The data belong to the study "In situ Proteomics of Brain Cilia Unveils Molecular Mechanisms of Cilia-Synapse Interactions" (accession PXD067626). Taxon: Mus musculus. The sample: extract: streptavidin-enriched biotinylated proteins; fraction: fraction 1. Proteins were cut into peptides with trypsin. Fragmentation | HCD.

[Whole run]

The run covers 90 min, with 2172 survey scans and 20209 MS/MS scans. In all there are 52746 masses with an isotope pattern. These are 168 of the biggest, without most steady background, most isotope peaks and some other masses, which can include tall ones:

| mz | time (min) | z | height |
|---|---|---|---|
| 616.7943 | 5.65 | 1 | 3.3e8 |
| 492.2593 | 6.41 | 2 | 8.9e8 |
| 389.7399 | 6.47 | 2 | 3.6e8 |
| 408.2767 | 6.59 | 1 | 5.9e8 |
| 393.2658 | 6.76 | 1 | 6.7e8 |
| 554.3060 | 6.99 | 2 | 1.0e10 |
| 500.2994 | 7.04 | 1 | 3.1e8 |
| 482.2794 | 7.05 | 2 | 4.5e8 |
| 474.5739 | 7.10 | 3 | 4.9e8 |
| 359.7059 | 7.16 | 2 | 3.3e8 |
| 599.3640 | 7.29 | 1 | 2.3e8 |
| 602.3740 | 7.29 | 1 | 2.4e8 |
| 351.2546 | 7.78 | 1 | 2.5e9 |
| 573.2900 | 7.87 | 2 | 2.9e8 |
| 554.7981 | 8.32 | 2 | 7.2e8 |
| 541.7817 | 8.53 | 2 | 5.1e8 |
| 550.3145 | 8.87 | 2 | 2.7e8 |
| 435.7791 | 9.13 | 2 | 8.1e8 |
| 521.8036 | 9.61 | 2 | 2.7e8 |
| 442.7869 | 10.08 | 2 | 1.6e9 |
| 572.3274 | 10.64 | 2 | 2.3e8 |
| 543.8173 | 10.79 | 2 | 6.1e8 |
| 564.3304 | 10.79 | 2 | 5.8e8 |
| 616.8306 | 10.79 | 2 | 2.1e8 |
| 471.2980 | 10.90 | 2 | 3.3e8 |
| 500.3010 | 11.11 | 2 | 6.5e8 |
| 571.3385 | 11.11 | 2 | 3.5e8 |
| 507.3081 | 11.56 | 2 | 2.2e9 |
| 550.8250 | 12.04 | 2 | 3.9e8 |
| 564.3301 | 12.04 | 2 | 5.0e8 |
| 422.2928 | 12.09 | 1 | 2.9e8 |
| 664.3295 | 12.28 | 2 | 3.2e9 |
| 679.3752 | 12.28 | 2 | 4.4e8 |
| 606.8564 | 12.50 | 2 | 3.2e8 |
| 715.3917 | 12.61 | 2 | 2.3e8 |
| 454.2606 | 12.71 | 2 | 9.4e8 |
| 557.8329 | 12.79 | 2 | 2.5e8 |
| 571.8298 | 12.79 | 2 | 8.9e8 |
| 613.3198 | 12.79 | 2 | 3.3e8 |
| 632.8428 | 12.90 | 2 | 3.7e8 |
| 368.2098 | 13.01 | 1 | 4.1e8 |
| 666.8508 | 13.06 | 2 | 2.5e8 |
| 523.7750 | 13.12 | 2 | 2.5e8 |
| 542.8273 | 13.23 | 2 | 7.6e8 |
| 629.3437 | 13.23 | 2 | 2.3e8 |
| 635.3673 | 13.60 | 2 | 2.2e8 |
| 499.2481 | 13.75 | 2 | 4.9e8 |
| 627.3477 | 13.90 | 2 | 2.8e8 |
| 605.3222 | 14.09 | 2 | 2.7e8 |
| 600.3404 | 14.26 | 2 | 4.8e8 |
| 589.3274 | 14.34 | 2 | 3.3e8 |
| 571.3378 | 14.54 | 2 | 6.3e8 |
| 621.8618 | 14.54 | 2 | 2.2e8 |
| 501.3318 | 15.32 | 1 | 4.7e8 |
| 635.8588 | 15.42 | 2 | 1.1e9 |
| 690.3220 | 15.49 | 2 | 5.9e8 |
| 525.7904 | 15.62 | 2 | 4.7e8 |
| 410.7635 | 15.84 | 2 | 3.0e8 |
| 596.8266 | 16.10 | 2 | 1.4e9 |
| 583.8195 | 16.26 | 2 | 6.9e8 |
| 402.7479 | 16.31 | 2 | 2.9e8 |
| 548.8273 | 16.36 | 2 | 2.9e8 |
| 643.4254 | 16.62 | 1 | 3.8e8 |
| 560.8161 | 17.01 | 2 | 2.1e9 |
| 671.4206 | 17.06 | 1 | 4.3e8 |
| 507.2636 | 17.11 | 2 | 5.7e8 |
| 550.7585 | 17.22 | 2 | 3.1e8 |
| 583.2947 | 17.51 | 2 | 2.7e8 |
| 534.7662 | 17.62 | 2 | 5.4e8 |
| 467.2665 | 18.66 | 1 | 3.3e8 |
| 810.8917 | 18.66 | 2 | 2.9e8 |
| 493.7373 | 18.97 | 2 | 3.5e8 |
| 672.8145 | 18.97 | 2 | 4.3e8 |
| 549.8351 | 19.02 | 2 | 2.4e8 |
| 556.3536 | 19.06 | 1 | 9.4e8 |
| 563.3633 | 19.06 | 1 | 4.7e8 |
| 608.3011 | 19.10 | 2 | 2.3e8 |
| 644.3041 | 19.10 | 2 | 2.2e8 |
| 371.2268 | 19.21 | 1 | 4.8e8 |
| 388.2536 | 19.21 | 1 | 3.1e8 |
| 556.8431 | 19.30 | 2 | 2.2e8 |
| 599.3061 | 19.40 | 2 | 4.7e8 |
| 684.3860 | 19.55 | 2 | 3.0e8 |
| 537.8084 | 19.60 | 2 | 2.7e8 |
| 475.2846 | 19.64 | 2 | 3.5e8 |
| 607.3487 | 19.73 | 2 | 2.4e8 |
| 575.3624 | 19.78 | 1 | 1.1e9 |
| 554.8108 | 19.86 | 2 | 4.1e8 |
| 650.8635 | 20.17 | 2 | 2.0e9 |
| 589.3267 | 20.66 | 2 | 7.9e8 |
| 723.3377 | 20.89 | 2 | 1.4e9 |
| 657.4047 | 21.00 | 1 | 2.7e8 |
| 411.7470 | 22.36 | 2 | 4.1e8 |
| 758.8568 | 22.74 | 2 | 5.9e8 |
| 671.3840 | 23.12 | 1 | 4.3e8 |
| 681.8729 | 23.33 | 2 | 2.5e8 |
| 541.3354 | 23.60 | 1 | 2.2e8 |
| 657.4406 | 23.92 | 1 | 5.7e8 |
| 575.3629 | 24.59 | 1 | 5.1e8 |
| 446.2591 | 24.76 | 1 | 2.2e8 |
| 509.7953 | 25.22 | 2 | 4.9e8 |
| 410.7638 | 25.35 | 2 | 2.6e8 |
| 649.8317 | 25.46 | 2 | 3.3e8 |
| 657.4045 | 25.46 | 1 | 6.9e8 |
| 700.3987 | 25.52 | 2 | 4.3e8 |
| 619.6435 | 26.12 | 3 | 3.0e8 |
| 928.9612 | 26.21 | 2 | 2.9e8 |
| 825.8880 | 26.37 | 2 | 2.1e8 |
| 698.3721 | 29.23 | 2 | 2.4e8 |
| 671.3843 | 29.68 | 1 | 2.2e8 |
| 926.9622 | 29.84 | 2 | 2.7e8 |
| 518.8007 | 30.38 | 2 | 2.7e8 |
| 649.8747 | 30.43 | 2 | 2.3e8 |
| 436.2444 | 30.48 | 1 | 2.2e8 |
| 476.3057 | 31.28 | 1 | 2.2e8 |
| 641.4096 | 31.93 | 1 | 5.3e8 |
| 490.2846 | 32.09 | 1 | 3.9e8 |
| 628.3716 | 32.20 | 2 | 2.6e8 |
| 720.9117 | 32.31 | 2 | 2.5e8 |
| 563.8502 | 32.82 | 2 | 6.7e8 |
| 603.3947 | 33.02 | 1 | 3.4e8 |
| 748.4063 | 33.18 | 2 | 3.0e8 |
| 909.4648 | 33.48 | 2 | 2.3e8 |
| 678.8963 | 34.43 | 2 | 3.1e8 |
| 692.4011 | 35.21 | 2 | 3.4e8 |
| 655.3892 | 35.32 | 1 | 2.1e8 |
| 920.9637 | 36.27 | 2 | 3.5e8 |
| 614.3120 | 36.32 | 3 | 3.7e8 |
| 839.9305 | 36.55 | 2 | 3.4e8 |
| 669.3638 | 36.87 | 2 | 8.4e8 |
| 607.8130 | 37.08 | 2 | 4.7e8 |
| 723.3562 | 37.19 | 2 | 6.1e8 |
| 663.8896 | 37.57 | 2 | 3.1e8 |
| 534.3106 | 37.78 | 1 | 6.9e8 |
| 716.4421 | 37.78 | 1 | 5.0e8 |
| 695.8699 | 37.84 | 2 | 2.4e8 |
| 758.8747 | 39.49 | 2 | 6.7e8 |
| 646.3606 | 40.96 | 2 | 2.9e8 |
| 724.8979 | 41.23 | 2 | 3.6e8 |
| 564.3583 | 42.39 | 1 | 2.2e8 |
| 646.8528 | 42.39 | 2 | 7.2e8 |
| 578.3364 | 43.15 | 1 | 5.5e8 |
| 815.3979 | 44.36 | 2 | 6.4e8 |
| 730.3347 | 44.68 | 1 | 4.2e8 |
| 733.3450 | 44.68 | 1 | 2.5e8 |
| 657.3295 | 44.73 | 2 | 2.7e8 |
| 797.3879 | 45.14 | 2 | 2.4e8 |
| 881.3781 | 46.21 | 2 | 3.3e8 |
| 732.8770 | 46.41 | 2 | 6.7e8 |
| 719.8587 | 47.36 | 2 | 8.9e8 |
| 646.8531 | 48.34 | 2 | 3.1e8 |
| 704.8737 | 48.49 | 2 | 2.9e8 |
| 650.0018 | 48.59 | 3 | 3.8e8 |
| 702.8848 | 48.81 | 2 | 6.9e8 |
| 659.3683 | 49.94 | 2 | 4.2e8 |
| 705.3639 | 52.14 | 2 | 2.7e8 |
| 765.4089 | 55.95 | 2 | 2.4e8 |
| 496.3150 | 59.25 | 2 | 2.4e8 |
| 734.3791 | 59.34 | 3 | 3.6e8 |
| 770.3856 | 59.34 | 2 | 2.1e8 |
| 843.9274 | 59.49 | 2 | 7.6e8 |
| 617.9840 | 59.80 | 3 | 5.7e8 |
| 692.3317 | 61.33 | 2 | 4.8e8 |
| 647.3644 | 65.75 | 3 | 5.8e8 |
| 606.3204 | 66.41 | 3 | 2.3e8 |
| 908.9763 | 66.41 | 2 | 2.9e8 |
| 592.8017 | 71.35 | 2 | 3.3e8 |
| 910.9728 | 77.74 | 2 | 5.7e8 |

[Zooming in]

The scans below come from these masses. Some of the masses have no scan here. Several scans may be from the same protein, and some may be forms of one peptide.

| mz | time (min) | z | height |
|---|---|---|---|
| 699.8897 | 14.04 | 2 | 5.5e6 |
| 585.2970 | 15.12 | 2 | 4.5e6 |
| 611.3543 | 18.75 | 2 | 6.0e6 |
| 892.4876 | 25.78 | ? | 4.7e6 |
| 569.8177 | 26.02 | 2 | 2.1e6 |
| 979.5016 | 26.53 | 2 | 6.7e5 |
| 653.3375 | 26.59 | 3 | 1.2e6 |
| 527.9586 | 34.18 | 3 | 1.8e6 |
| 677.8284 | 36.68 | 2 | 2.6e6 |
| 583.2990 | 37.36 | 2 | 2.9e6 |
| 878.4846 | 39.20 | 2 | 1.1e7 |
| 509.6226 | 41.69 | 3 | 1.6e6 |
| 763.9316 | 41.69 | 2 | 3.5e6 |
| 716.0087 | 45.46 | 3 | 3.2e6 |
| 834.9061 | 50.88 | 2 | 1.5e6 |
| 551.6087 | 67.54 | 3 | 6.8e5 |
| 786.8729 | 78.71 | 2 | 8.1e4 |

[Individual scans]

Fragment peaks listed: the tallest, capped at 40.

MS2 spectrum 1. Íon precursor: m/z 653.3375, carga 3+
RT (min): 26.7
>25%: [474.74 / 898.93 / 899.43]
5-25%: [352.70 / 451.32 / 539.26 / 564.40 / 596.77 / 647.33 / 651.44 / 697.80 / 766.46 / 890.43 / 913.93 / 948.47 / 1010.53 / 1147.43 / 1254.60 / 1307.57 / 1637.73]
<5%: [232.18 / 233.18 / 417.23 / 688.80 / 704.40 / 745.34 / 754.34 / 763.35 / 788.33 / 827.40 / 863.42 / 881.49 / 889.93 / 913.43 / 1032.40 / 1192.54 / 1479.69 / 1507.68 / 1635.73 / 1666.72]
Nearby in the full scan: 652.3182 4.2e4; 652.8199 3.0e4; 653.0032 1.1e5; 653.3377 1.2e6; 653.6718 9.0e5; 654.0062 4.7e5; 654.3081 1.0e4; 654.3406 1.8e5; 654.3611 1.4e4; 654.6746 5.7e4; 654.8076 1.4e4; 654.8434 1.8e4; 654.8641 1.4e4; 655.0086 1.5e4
Peak annotations: b3(2+) (352.70) | b4(2+) (417.23) | y1 (451.32) | b5(2+) (474.74) | b6(2+) (539.26) | y2 (564.40) | b7(2+) (596.77) | parent-H2O(3+) (647.33) | y3 (651.44) | b9-H2O(2+) (688.80) | b9(2+) (697.80) | b3 (704.40) | b10-H2O(2+) (745.34) | b10(2+) (754.34) | y4 (766.46) | y5 (881.49) | b5 (948.47) | y6 (1010.53) | b7 (1192.54) | y8 (1254.60) | b8 (1307.57) | y10-H2O (1479.69) | b10 (1507.68)
Hits:
1) (tmtpro)-RQDEDEDDSLK(tmtpro): almost certain

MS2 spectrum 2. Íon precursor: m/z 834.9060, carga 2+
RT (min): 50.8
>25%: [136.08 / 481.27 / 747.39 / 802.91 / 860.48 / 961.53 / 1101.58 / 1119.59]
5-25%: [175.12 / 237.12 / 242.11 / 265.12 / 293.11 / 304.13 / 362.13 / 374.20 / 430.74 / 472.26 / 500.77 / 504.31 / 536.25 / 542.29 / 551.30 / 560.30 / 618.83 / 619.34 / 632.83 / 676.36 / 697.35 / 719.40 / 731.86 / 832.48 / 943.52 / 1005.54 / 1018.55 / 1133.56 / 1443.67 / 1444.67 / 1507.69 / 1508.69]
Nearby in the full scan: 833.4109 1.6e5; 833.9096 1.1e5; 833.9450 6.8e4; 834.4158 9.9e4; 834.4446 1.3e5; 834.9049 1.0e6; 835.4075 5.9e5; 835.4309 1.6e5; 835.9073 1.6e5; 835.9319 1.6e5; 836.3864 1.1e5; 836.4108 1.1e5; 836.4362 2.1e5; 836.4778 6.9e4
Peak annotations: y1 (175.12) | y4 (536.25) | parent-CH4SO(2+) (802.91) | b7 (1018.55) | b8 (1133.56)
Hits:
1) (tmtpro)-GDDELAIDVM(ox)DR: highly likely

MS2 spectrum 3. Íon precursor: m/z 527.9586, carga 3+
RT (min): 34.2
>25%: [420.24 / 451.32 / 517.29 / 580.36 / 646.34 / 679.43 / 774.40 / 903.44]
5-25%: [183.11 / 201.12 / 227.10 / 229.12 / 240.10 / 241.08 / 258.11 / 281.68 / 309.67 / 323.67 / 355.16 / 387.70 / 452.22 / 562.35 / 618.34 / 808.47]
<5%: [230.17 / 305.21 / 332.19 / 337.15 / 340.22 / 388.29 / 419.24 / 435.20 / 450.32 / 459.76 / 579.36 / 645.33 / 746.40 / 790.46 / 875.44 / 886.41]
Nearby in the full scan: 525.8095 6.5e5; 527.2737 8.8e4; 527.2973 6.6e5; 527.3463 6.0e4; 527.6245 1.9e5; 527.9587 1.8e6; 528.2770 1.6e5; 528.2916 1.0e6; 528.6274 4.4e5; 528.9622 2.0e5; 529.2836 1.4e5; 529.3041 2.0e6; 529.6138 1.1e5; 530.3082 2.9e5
Peak annotations: EV-CO internal (201.12) | PE internal (227.10) | EV internal (229.12) | EQ-H2O internal (240.10) | EQ internal (258.11) | y2-H2O(2+) (281.68) | intact tag (305.21) | PEQ-H2O internal (337.15) | y3(2+) (340.22) | PEQ internal (355.16) | b1 (420.24) | y1 (451.32) | y5-H2O(2+) (459.76) | b2 (517.29) | y2-H2O (562.35) | y2 (580.36) | a3 (618.34) | b3 (646.34) | y3 (679.43) | a4 (746.40) | b4 (774.40) | y4-H2O (790.46) | y4 (808.47) | a5 (875.44) | b5-NH3 (886.41) | b5 (903.44)
Hits:
1) (tmtpro)-DPEQEVEK(tmtpro): almost certain

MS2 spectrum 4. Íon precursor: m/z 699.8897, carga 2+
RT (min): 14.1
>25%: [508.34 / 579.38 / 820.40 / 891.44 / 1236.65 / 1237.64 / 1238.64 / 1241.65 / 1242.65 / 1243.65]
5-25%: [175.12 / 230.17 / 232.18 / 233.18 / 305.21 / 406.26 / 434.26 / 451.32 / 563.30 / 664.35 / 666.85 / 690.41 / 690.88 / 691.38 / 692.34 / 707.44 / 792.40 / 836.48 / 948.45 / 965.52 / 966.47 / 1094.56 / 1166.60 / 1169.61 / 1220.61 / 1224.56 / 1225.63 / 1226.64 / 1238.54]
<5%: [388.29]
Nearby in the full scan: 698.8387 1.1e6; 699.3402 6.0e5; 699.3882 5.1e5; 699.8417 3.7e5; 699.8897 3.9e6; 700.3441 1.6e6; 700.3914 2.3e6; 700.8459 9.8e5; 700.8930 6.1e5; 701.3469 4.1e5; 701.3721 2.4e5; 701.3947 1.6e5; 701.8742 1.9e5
Peak annotations: intact tag (305.21) | a1 (406.26) | b1 (434.26) | y1 (451.32) | y2 (508.34) | b2 (563.30) | y3 (579.38) | a3 (664.35) | y4-NH3 (690.41) | parent-H2O(2+) (690.88) | parent-NH3(2+) (691.38) | b3 (692.34) | y4 (707.44) | a4 (792.40) | b4 (820.40) | y5 (836.48) | b5 (891.44) | b6 (948.45) | y6 (965.52)
Hits:
1) (tmtpro)-EEEQAGK(tmtpro): almost certain

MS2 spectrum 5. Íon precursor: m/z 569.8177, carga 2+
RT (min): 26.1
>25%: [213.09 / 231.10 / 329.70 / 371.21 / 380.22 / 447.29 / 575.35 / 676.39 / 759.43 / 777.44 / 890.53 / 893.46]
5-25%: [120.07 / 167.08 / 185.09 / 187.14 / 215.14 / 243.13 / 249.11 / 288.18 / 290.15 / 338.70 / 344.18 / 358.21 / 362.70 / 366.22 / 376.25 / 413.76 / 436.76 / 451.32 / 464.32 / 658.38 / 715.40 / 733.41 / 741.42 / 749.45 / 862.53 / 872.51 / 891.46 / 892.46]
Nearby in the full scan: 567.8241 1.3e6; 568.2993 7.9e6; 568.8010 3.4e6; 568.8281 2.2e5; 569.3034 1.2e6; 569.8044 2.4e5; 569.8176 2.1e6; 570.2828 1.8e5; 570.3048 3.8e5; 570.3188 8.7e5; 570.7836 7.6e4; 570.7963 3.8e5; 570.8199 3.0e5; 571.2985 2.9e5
Peak annotations: y1 (120.07) | TI-CO internal (187.14) | TI internal (215.14) | y2-H2O (231.10) | IE internal (243.13) | y2 (249.11) | y3-H2O (344.18) | b1 (376.25) | b2 (447.29) | b3 (575.35) | b4-H2O (658.38) | b4 (676.39) | a5 (749.45) | b5-H2O (759.43) | b5 (777.44) | a6 (862.53) | b6-H2O (872.51) | b6 (890.53)
Hits:
1) (tmtpro)-AAQTTIET: almost certain

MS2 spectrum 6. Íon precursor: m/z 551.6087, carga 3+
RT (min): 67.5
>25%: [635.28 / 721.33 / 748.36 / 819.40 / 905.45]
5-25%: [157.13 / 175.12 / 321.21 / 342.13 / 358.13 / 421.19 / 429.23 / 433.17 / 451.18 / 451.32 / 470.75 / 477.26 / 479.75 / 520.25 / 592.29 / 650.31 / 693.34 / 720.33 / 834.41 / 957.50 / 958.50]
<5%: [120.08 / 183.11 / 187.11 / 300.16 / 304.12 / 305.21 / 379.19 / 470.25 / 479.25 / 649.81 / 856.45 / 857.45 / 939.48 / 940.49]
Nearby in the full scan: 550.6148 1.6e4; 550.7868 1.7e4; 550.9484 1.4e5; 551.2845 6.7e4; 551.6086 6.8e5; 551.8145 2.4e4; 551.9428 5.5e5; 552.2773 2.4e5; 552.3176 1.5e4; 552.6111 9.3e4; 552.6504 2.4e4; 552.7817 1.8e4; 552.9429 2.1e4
Peak annotations: y1 (175.12) | AID internal (300.16) | intact tag (305.21) | y3 (421.19) | b2 (477.26) | y4 (520.25) | b3 (592.29) | y5 (635.28) | a4 (693.34) | b4 (721.33) | y6 (748.36) | y7 (819.40) | b5 (834.41) | b6 (905.45)
Hits:
1) (tmtpro)-GDDELAIDVMDR: almost certain

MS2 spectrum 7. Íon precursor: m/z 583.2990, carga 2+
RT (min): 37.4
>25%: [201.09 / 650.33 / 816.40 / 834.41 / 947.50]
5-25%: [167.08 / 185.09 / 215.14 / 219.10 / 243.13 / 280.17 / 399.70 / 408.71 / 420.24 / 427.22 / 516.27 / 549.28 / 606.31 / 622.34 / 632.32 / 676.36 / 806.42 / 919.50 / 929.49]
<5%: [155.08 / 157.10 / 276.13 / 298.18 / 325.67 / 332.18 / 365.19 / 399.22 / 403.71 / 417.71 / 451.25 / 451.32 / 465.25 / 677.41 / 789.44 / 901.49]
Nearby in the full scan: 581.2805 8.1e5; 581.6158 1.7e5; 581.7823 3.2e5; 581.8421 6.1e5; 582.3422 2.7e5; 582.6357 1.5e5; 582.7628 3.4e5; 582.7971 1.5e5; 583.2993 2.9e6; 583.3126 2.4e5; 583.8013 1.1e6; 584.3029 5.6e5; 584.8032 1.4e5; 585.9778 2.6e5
Peak annotations: PS-CO internal (157.10) | PS-H2O internal (167.08) | PS internal (185.09) | y2-H2O (201.09) | LE-CO internal (215.14) | y2 (219.10) | LE internal (243.13) | PSL-H2O internal (280.17) | PSL internal (298.18) | y3 (332.18) | TPSL internal (399.22) | b1 (420.24) | PSLE internal (427.22) | y5 (516.27) | b2 (549.28) | a3 (622.34) | b3-H2O (632.32) | b3 (650.33) | a5 (806.42) | b5-H2O (816.40) | b5 (834.41) | a6 (919.50) | b6-H2O (929.49) | b6 (947.50)
Hits:
1) (tmtpro)-DETPSLEA: almost certain

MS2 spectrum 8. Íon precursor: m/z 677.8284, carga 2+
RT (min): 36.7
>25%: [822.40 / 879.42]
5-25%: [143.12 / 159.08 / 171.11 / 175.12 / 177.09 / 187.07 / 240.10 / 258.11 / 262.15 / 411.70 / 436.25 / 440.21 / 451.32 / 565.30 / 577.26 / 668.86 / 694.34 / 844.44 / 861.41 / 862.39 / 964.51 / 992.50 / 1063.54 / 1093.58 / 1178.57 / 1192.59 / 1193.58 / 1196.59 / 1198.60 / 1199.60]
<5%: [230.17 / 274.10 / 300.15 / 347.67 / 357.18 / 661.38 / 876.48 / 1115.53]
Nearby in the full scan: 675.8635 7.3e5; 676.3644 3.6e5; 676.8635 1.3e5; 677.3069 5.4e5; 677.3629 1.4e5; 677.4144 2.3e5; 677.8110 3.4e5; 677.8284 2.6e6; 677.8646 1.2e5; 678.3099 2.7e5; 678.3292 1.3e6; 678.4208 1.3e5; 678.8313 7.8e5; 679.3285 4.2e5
Peak annotations: GL-CO internal (143.12) | y2-H2O (159.08) | GL internal (171.11) | y2 (177.09) | AD internal (187.07) | EQ-H2O internal (240.10) | EQ internal (258.11) | y3-H2O (274.10) | LAD internal (300.15) | GLAD internal (357.18) | b1 (436.25) | b2 (565.30) | b3 (694.34) | b4 (822.40) | b5-H2O (861.41) | b5-NH3 (862.39) | b5 (879.42) | a6 (964.51) | b6 (992.50) | b7 (1063.54) | b8 (1178.57)
Hits:
1) (tmtpro)-MEEQGLADAS: almost certain

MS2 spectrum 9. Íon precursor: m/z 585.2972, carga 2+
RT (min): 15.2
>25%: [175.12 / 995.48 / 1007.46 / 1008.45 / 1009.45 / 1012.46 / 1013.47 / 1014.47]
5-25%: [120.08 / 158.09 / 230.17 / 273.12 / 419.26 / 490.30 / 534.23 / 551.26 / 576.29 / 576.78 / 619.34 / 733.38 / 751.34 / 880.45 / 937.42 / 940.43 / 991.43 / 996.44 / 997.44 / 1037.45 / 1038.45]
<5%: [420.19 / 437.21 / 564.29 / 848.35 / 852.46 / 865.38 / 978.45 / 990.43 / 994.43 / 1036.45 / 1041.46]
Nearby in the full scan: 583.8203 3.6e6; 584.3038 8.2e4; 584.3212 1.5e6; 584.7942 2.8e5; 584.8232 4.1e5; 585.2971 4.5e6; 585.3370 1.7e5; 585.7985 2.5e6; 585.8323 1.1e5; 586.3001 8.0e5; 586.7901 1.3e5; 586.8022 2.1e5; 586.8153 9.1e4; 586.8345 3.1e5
Peak annotations: imm. F (120.08) | y1-NH3 (158.09) | y1 (175.12) | y2-NH3 (273.12) | b1 (419.26) | y3-NH3 (420.19) | y3 (437.21) | b2 (490.30) | y4-NH3 (534.23) | y4 (551.26) | parent-H2O(2+) (576.29) | parent-NH3(2+) (576.78) | b3 (619.34) | b4 (733.38) | y6 (751.34) | a5 (852.46) | b5 (880.45) | b6-NH3 (978.45) | b6 (995.48)
Hits:
1) (tmtpro)-NAENFDR: almost certain

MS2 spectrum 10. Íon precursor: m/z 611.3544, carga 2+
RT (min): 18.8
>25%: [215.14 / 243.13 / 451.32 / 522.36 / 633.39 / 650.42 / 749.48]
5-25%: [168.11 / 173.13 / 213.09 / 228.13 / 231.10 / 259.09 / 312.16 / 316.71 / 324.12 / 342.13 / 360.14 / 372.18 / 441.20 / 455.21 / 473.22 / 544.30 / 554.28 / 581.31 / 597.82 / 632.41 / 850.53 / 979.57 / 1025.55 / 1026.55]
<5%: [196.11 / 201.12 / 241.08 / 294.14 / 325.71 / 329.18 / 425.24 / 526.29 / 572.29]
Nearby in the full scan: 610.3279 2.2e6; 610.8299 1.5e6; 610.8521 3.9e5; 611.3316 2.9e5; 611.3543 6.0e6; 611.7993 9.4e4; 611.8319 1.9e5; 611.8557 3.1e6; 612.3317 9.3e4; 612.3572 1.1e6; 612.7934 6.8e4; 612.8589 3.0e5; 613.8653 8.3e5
Peak annotations: TV-CO internal (173.13) | TV internal (201.12) | ET-H2O internal (213.09) | a2 (215.14) | VQ internal (228.13) | ET internal (231.10) | EE-H2O internal (241.08) | b2 (243.13) | EE internal (259.09) | TVQ internal (329.18) | EET-H2O internal (342.13) | EET internal (360.14) | b3 (372.18) | y1 (451.32) | b4-H2O (455.21) | b4 (473.22) | y2 (522.36) | a5 (544.30) | b5-H2O (554.28) | b5 (572.29) | y3-H2O (632.41) | y3-NH3 (633.39) | y3 (650.42) | y4 (749.48) | y5 (850.53) | y6 (979.57)
Hits:
1) LEETVQAK(tmtpro): almost certain

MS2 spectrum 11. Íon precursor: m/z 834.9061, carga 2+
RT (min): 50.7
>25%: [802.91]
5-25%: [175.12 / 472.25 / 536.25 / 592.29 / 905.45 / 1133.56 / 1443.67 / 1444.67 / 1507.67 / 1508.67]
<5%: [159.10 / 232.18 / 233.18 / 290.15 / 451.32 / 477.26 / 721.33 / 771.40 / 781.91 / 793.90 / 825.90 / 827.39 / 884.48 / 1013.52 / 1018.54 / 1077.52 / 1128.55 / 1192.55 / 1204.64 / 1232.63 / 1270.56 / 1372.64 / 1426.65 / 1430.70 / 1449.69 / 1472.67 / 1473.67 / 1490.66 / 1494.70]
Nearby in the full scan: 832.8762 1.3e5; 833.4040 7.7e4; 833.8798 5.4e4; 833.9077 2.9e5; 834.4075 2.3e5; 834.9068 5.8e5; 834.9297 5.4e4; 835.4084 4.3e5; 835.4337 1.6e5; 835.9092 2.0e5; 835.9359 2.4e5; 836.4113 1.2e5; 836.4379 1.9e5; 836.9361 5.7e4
Same precursor as scan 2 and at about the same time. Recurring here: scan 2's b7, b8, y1 and y4.
Peak annotations: y1 (175.12) | y2 (290.15) | y4-CH4SO (472.25) | b2 (477.26) | y4 (536.25) | b3 (592.29) | b4 (721.33) | y7-CH4SO (771.40) | parent-CH4SO(2+) (802.91) | parent-H2O(2+) (825.90) | y8-CH4SO (884.48) | b6 (905.45) | y9-CH4SO (1013.52) | b7 (1018.54) | y9 (1077.52) | y10-CH4SO (1128.55) | b8 (1133.56) | y10 (1192.55) | a9 (1204.64) | b9 (1232.63) | b11-CH4SO (1430.70) | b11 (1494.70)
Hits:
1) (tmtpro)-GDDELAIDVM(ox)DR: almost certain

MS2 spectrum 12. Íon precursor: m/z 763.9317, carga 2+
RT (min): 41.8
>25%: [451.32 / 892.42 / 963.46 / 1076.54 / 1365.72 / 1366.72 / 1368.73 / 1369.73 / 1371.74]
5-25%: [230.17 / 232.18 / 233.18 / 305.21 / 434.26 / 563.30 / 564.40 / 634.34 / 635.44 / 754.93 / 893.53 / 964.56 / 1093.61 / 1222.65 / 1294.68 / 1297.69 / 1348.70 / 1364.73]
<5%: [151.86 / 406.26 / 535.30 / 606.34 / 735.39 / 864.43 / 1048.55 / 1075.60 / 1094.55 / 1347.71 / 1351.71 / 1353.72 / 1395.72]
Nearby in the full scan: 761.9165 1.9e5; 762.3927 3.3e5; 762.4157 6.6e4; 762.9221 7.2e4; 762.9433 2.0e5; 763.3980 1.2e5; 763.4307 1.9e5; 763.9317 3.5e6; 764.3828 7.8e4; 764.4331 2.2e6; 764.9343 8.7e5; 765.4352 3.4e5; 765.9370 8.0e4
Peak annotations: intact tag (305.21) | a1 (406.26) | b1 (434.26) | y1 (451.32) | a2 (535.30) | b2 (563.30) | y2 (564.40) | a3 (606.34) | b3 (634.34) | y3 (635.44) | parent-H2O(2+) (754.93) | a5 (864.43) | b5 (892.42) | y5 (893.53) | b6 (963.46) | y6 (964.56) | a7 (1048.55) | y7-H2O (1075.60) | b7 (1076.54) | y7 (1093.61)
Hits:
1) (tmtpro)-EEAEEALK(tmtpro): almost certain

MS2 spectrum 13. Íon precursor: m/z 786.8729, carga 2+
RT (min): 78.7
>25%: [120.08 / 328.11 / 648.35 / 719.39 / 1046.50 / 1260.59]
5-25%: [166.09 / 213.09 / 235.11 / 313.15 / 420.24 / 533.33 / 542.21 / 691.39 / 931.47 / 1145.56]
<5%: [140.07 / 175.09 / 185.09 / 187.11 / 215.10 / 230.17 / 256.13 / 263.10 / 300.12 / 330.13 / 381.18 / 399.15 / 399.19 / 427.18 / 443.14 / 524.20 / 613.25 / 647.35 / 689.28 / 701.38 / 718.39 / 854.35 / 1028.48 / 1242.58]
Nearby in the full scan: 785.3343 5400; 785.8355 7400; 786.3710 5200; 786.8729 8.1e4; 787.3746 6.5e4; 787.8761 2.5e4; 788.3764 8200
Peak annotations: imm. F (120.08) | y1 (166.09) | PD-CO internal (185.09) | DV-CO internal (187.11) | PD internal (213.09) | DV internal (215.10) | DF-CO internal (235.11) | DF internal (263.10) | y2 (313.15) | PDD internal (328.11) | DDV internal (330.13) | DAPD internal (399.15) | b1 (420.24) | PDDV internal (427.18) | b2 (533.33) | PDDVD internal (542.21) | b3 (648.35) | PDDVDF internal (689.28) | a4 (691.39) | b4-H2O (701.38) | b4 (719.39) | y7 (854.35) | b6 (931.47) | b7-H2O (1028.48) | b7 (1046.50) | b8 (1145.56) | b9-H2O (1242.58) | b9 (1260.59)
Hits:
1) (tmtpro)-DLDAPDDVDFF: almost certain

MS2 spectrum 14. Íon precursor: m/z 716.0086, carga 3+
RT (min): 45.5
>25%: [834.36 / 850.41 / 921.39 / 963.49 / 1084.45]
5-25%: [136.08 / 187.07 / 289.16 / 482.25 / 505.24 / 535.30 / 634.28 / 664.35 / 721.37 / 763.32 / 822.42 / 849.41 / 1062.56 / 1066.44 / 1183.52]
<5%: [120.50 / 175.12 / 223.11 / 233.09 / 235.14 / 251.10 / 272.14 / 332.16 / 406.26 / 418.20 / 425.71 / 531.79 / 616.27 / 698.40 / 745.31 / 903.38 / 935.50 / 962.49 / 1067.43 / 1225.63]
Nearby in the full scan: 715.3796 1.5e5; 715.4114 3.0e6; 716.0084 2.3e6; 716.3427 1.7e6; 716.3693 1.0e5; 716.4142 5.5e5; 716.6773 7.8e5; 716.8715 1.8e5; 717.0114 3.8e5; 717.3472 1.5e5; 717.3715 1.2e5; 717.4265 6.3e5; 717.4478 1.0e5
Peak annotations: imm. Y (136.08) | y1 (175.12) | EG internal (187.07) | YS-CO internal (223.11) | YS-H2O internal (233.09) | YS internal (251.10) | y2-NH3 (272.14) | y2 (289.16) | b1 (406.26) | y3 (418.20) | y4 (505.24) | b2 (535.30) | y5-H2O (616.27) | y5 (634.28) | b3 (664.35) | b4 (721.37) | y6-H2O (745.31) | y6 (763.32) | a5 (822.42) | y7 (834.36) | b5 (850.41) | y8-H2O (903.38) | y8 (921.39) | a6 (935.50) | b6 (963.49) | b7 (1062.56) | y9-H2O (1066.44) | y9-NH3 (1067.43) | y9 (1084.45) | y10 (1183.52) | b8 (1225.63)
Hits:
1) (tmtpro)-TEEGEIVYSAEESENR: almost certain

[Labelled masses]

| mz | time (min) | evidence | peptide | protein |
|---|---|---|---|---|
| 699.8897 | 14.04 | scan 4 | (tmtpro)-EEEQAGK(tmtpro) | Srrt (or a close relative) |
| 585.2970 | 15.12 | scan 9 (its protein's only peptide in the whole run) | (tmtpro)-NAENFDR | Prkcb (rests on one peptide) |
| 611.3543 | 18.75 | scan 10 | LEETVQAK(tmtpro) | Coro1a |
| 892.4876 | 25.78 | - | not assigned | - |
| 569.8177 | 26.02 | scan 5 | (tmtpro)-AAQTTIET | Fryl |
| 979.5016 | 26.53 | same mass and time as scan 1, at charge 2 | (tmtpro)-RQDEDEDDSLK(tmtpro) | Fryl |
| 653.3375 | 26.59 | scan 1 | (tmtpro)-RQDEDEDDSLK(tmtpro) | Fryl |
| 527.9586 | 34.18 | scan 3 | (tmtpro)-DPEQEVEK(tmtpro) | Srrt |
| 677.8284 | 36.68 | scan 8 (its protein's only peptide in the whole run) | (tmtpro)-MEEQGLADAS | Atxn10 (rests on one peptide) |
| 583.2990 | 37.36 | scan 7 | (tmtpro)-DETPSLEA | Fryl |
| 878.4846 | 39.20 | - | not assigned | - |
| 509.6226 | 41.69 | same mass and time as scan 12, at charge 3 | (tmtpro)-EEAEEALK(tmtpro) | Srrt |
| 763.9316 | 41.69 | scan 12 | (tmtpro)-EEAEEALK(tmtpro) | Srrt |
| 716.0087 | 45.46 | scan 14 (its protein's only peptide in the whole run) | (tmtpro)-TEEGEIVYSAEESENR | Hnrnpll (rests on one peptide) |
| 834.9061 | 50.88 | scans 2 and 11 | (tmtpro)-GDDELAIDVM(ox)DR | Fryl |
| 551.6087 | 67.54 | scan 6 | (tmtpro)-GDDELAIDVMDR | Fryl |
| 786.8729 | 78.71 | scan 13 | (tmtpro)-DLDAPDDVDFF | Srrt |

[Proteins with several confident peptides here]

- Scans 1, 2, 5, 6, 7 and 11: 4 peptides of FRY like transcription coactivator (Fryl, F8VQ05). These scans cover residues 725-736, 1330-1340, 2545-2552 and 2890-2897 of its 3007 residues.
- Scans 3, 4, 12 and 13: 4 peptides of Serrate RNA effector molecule homolog (Srrt, Q99MR6). These scans cover residues 273-279, 383-390, 691-698 and 865-875 of its 875 residues. 1 of the peptides could also come from a close relative.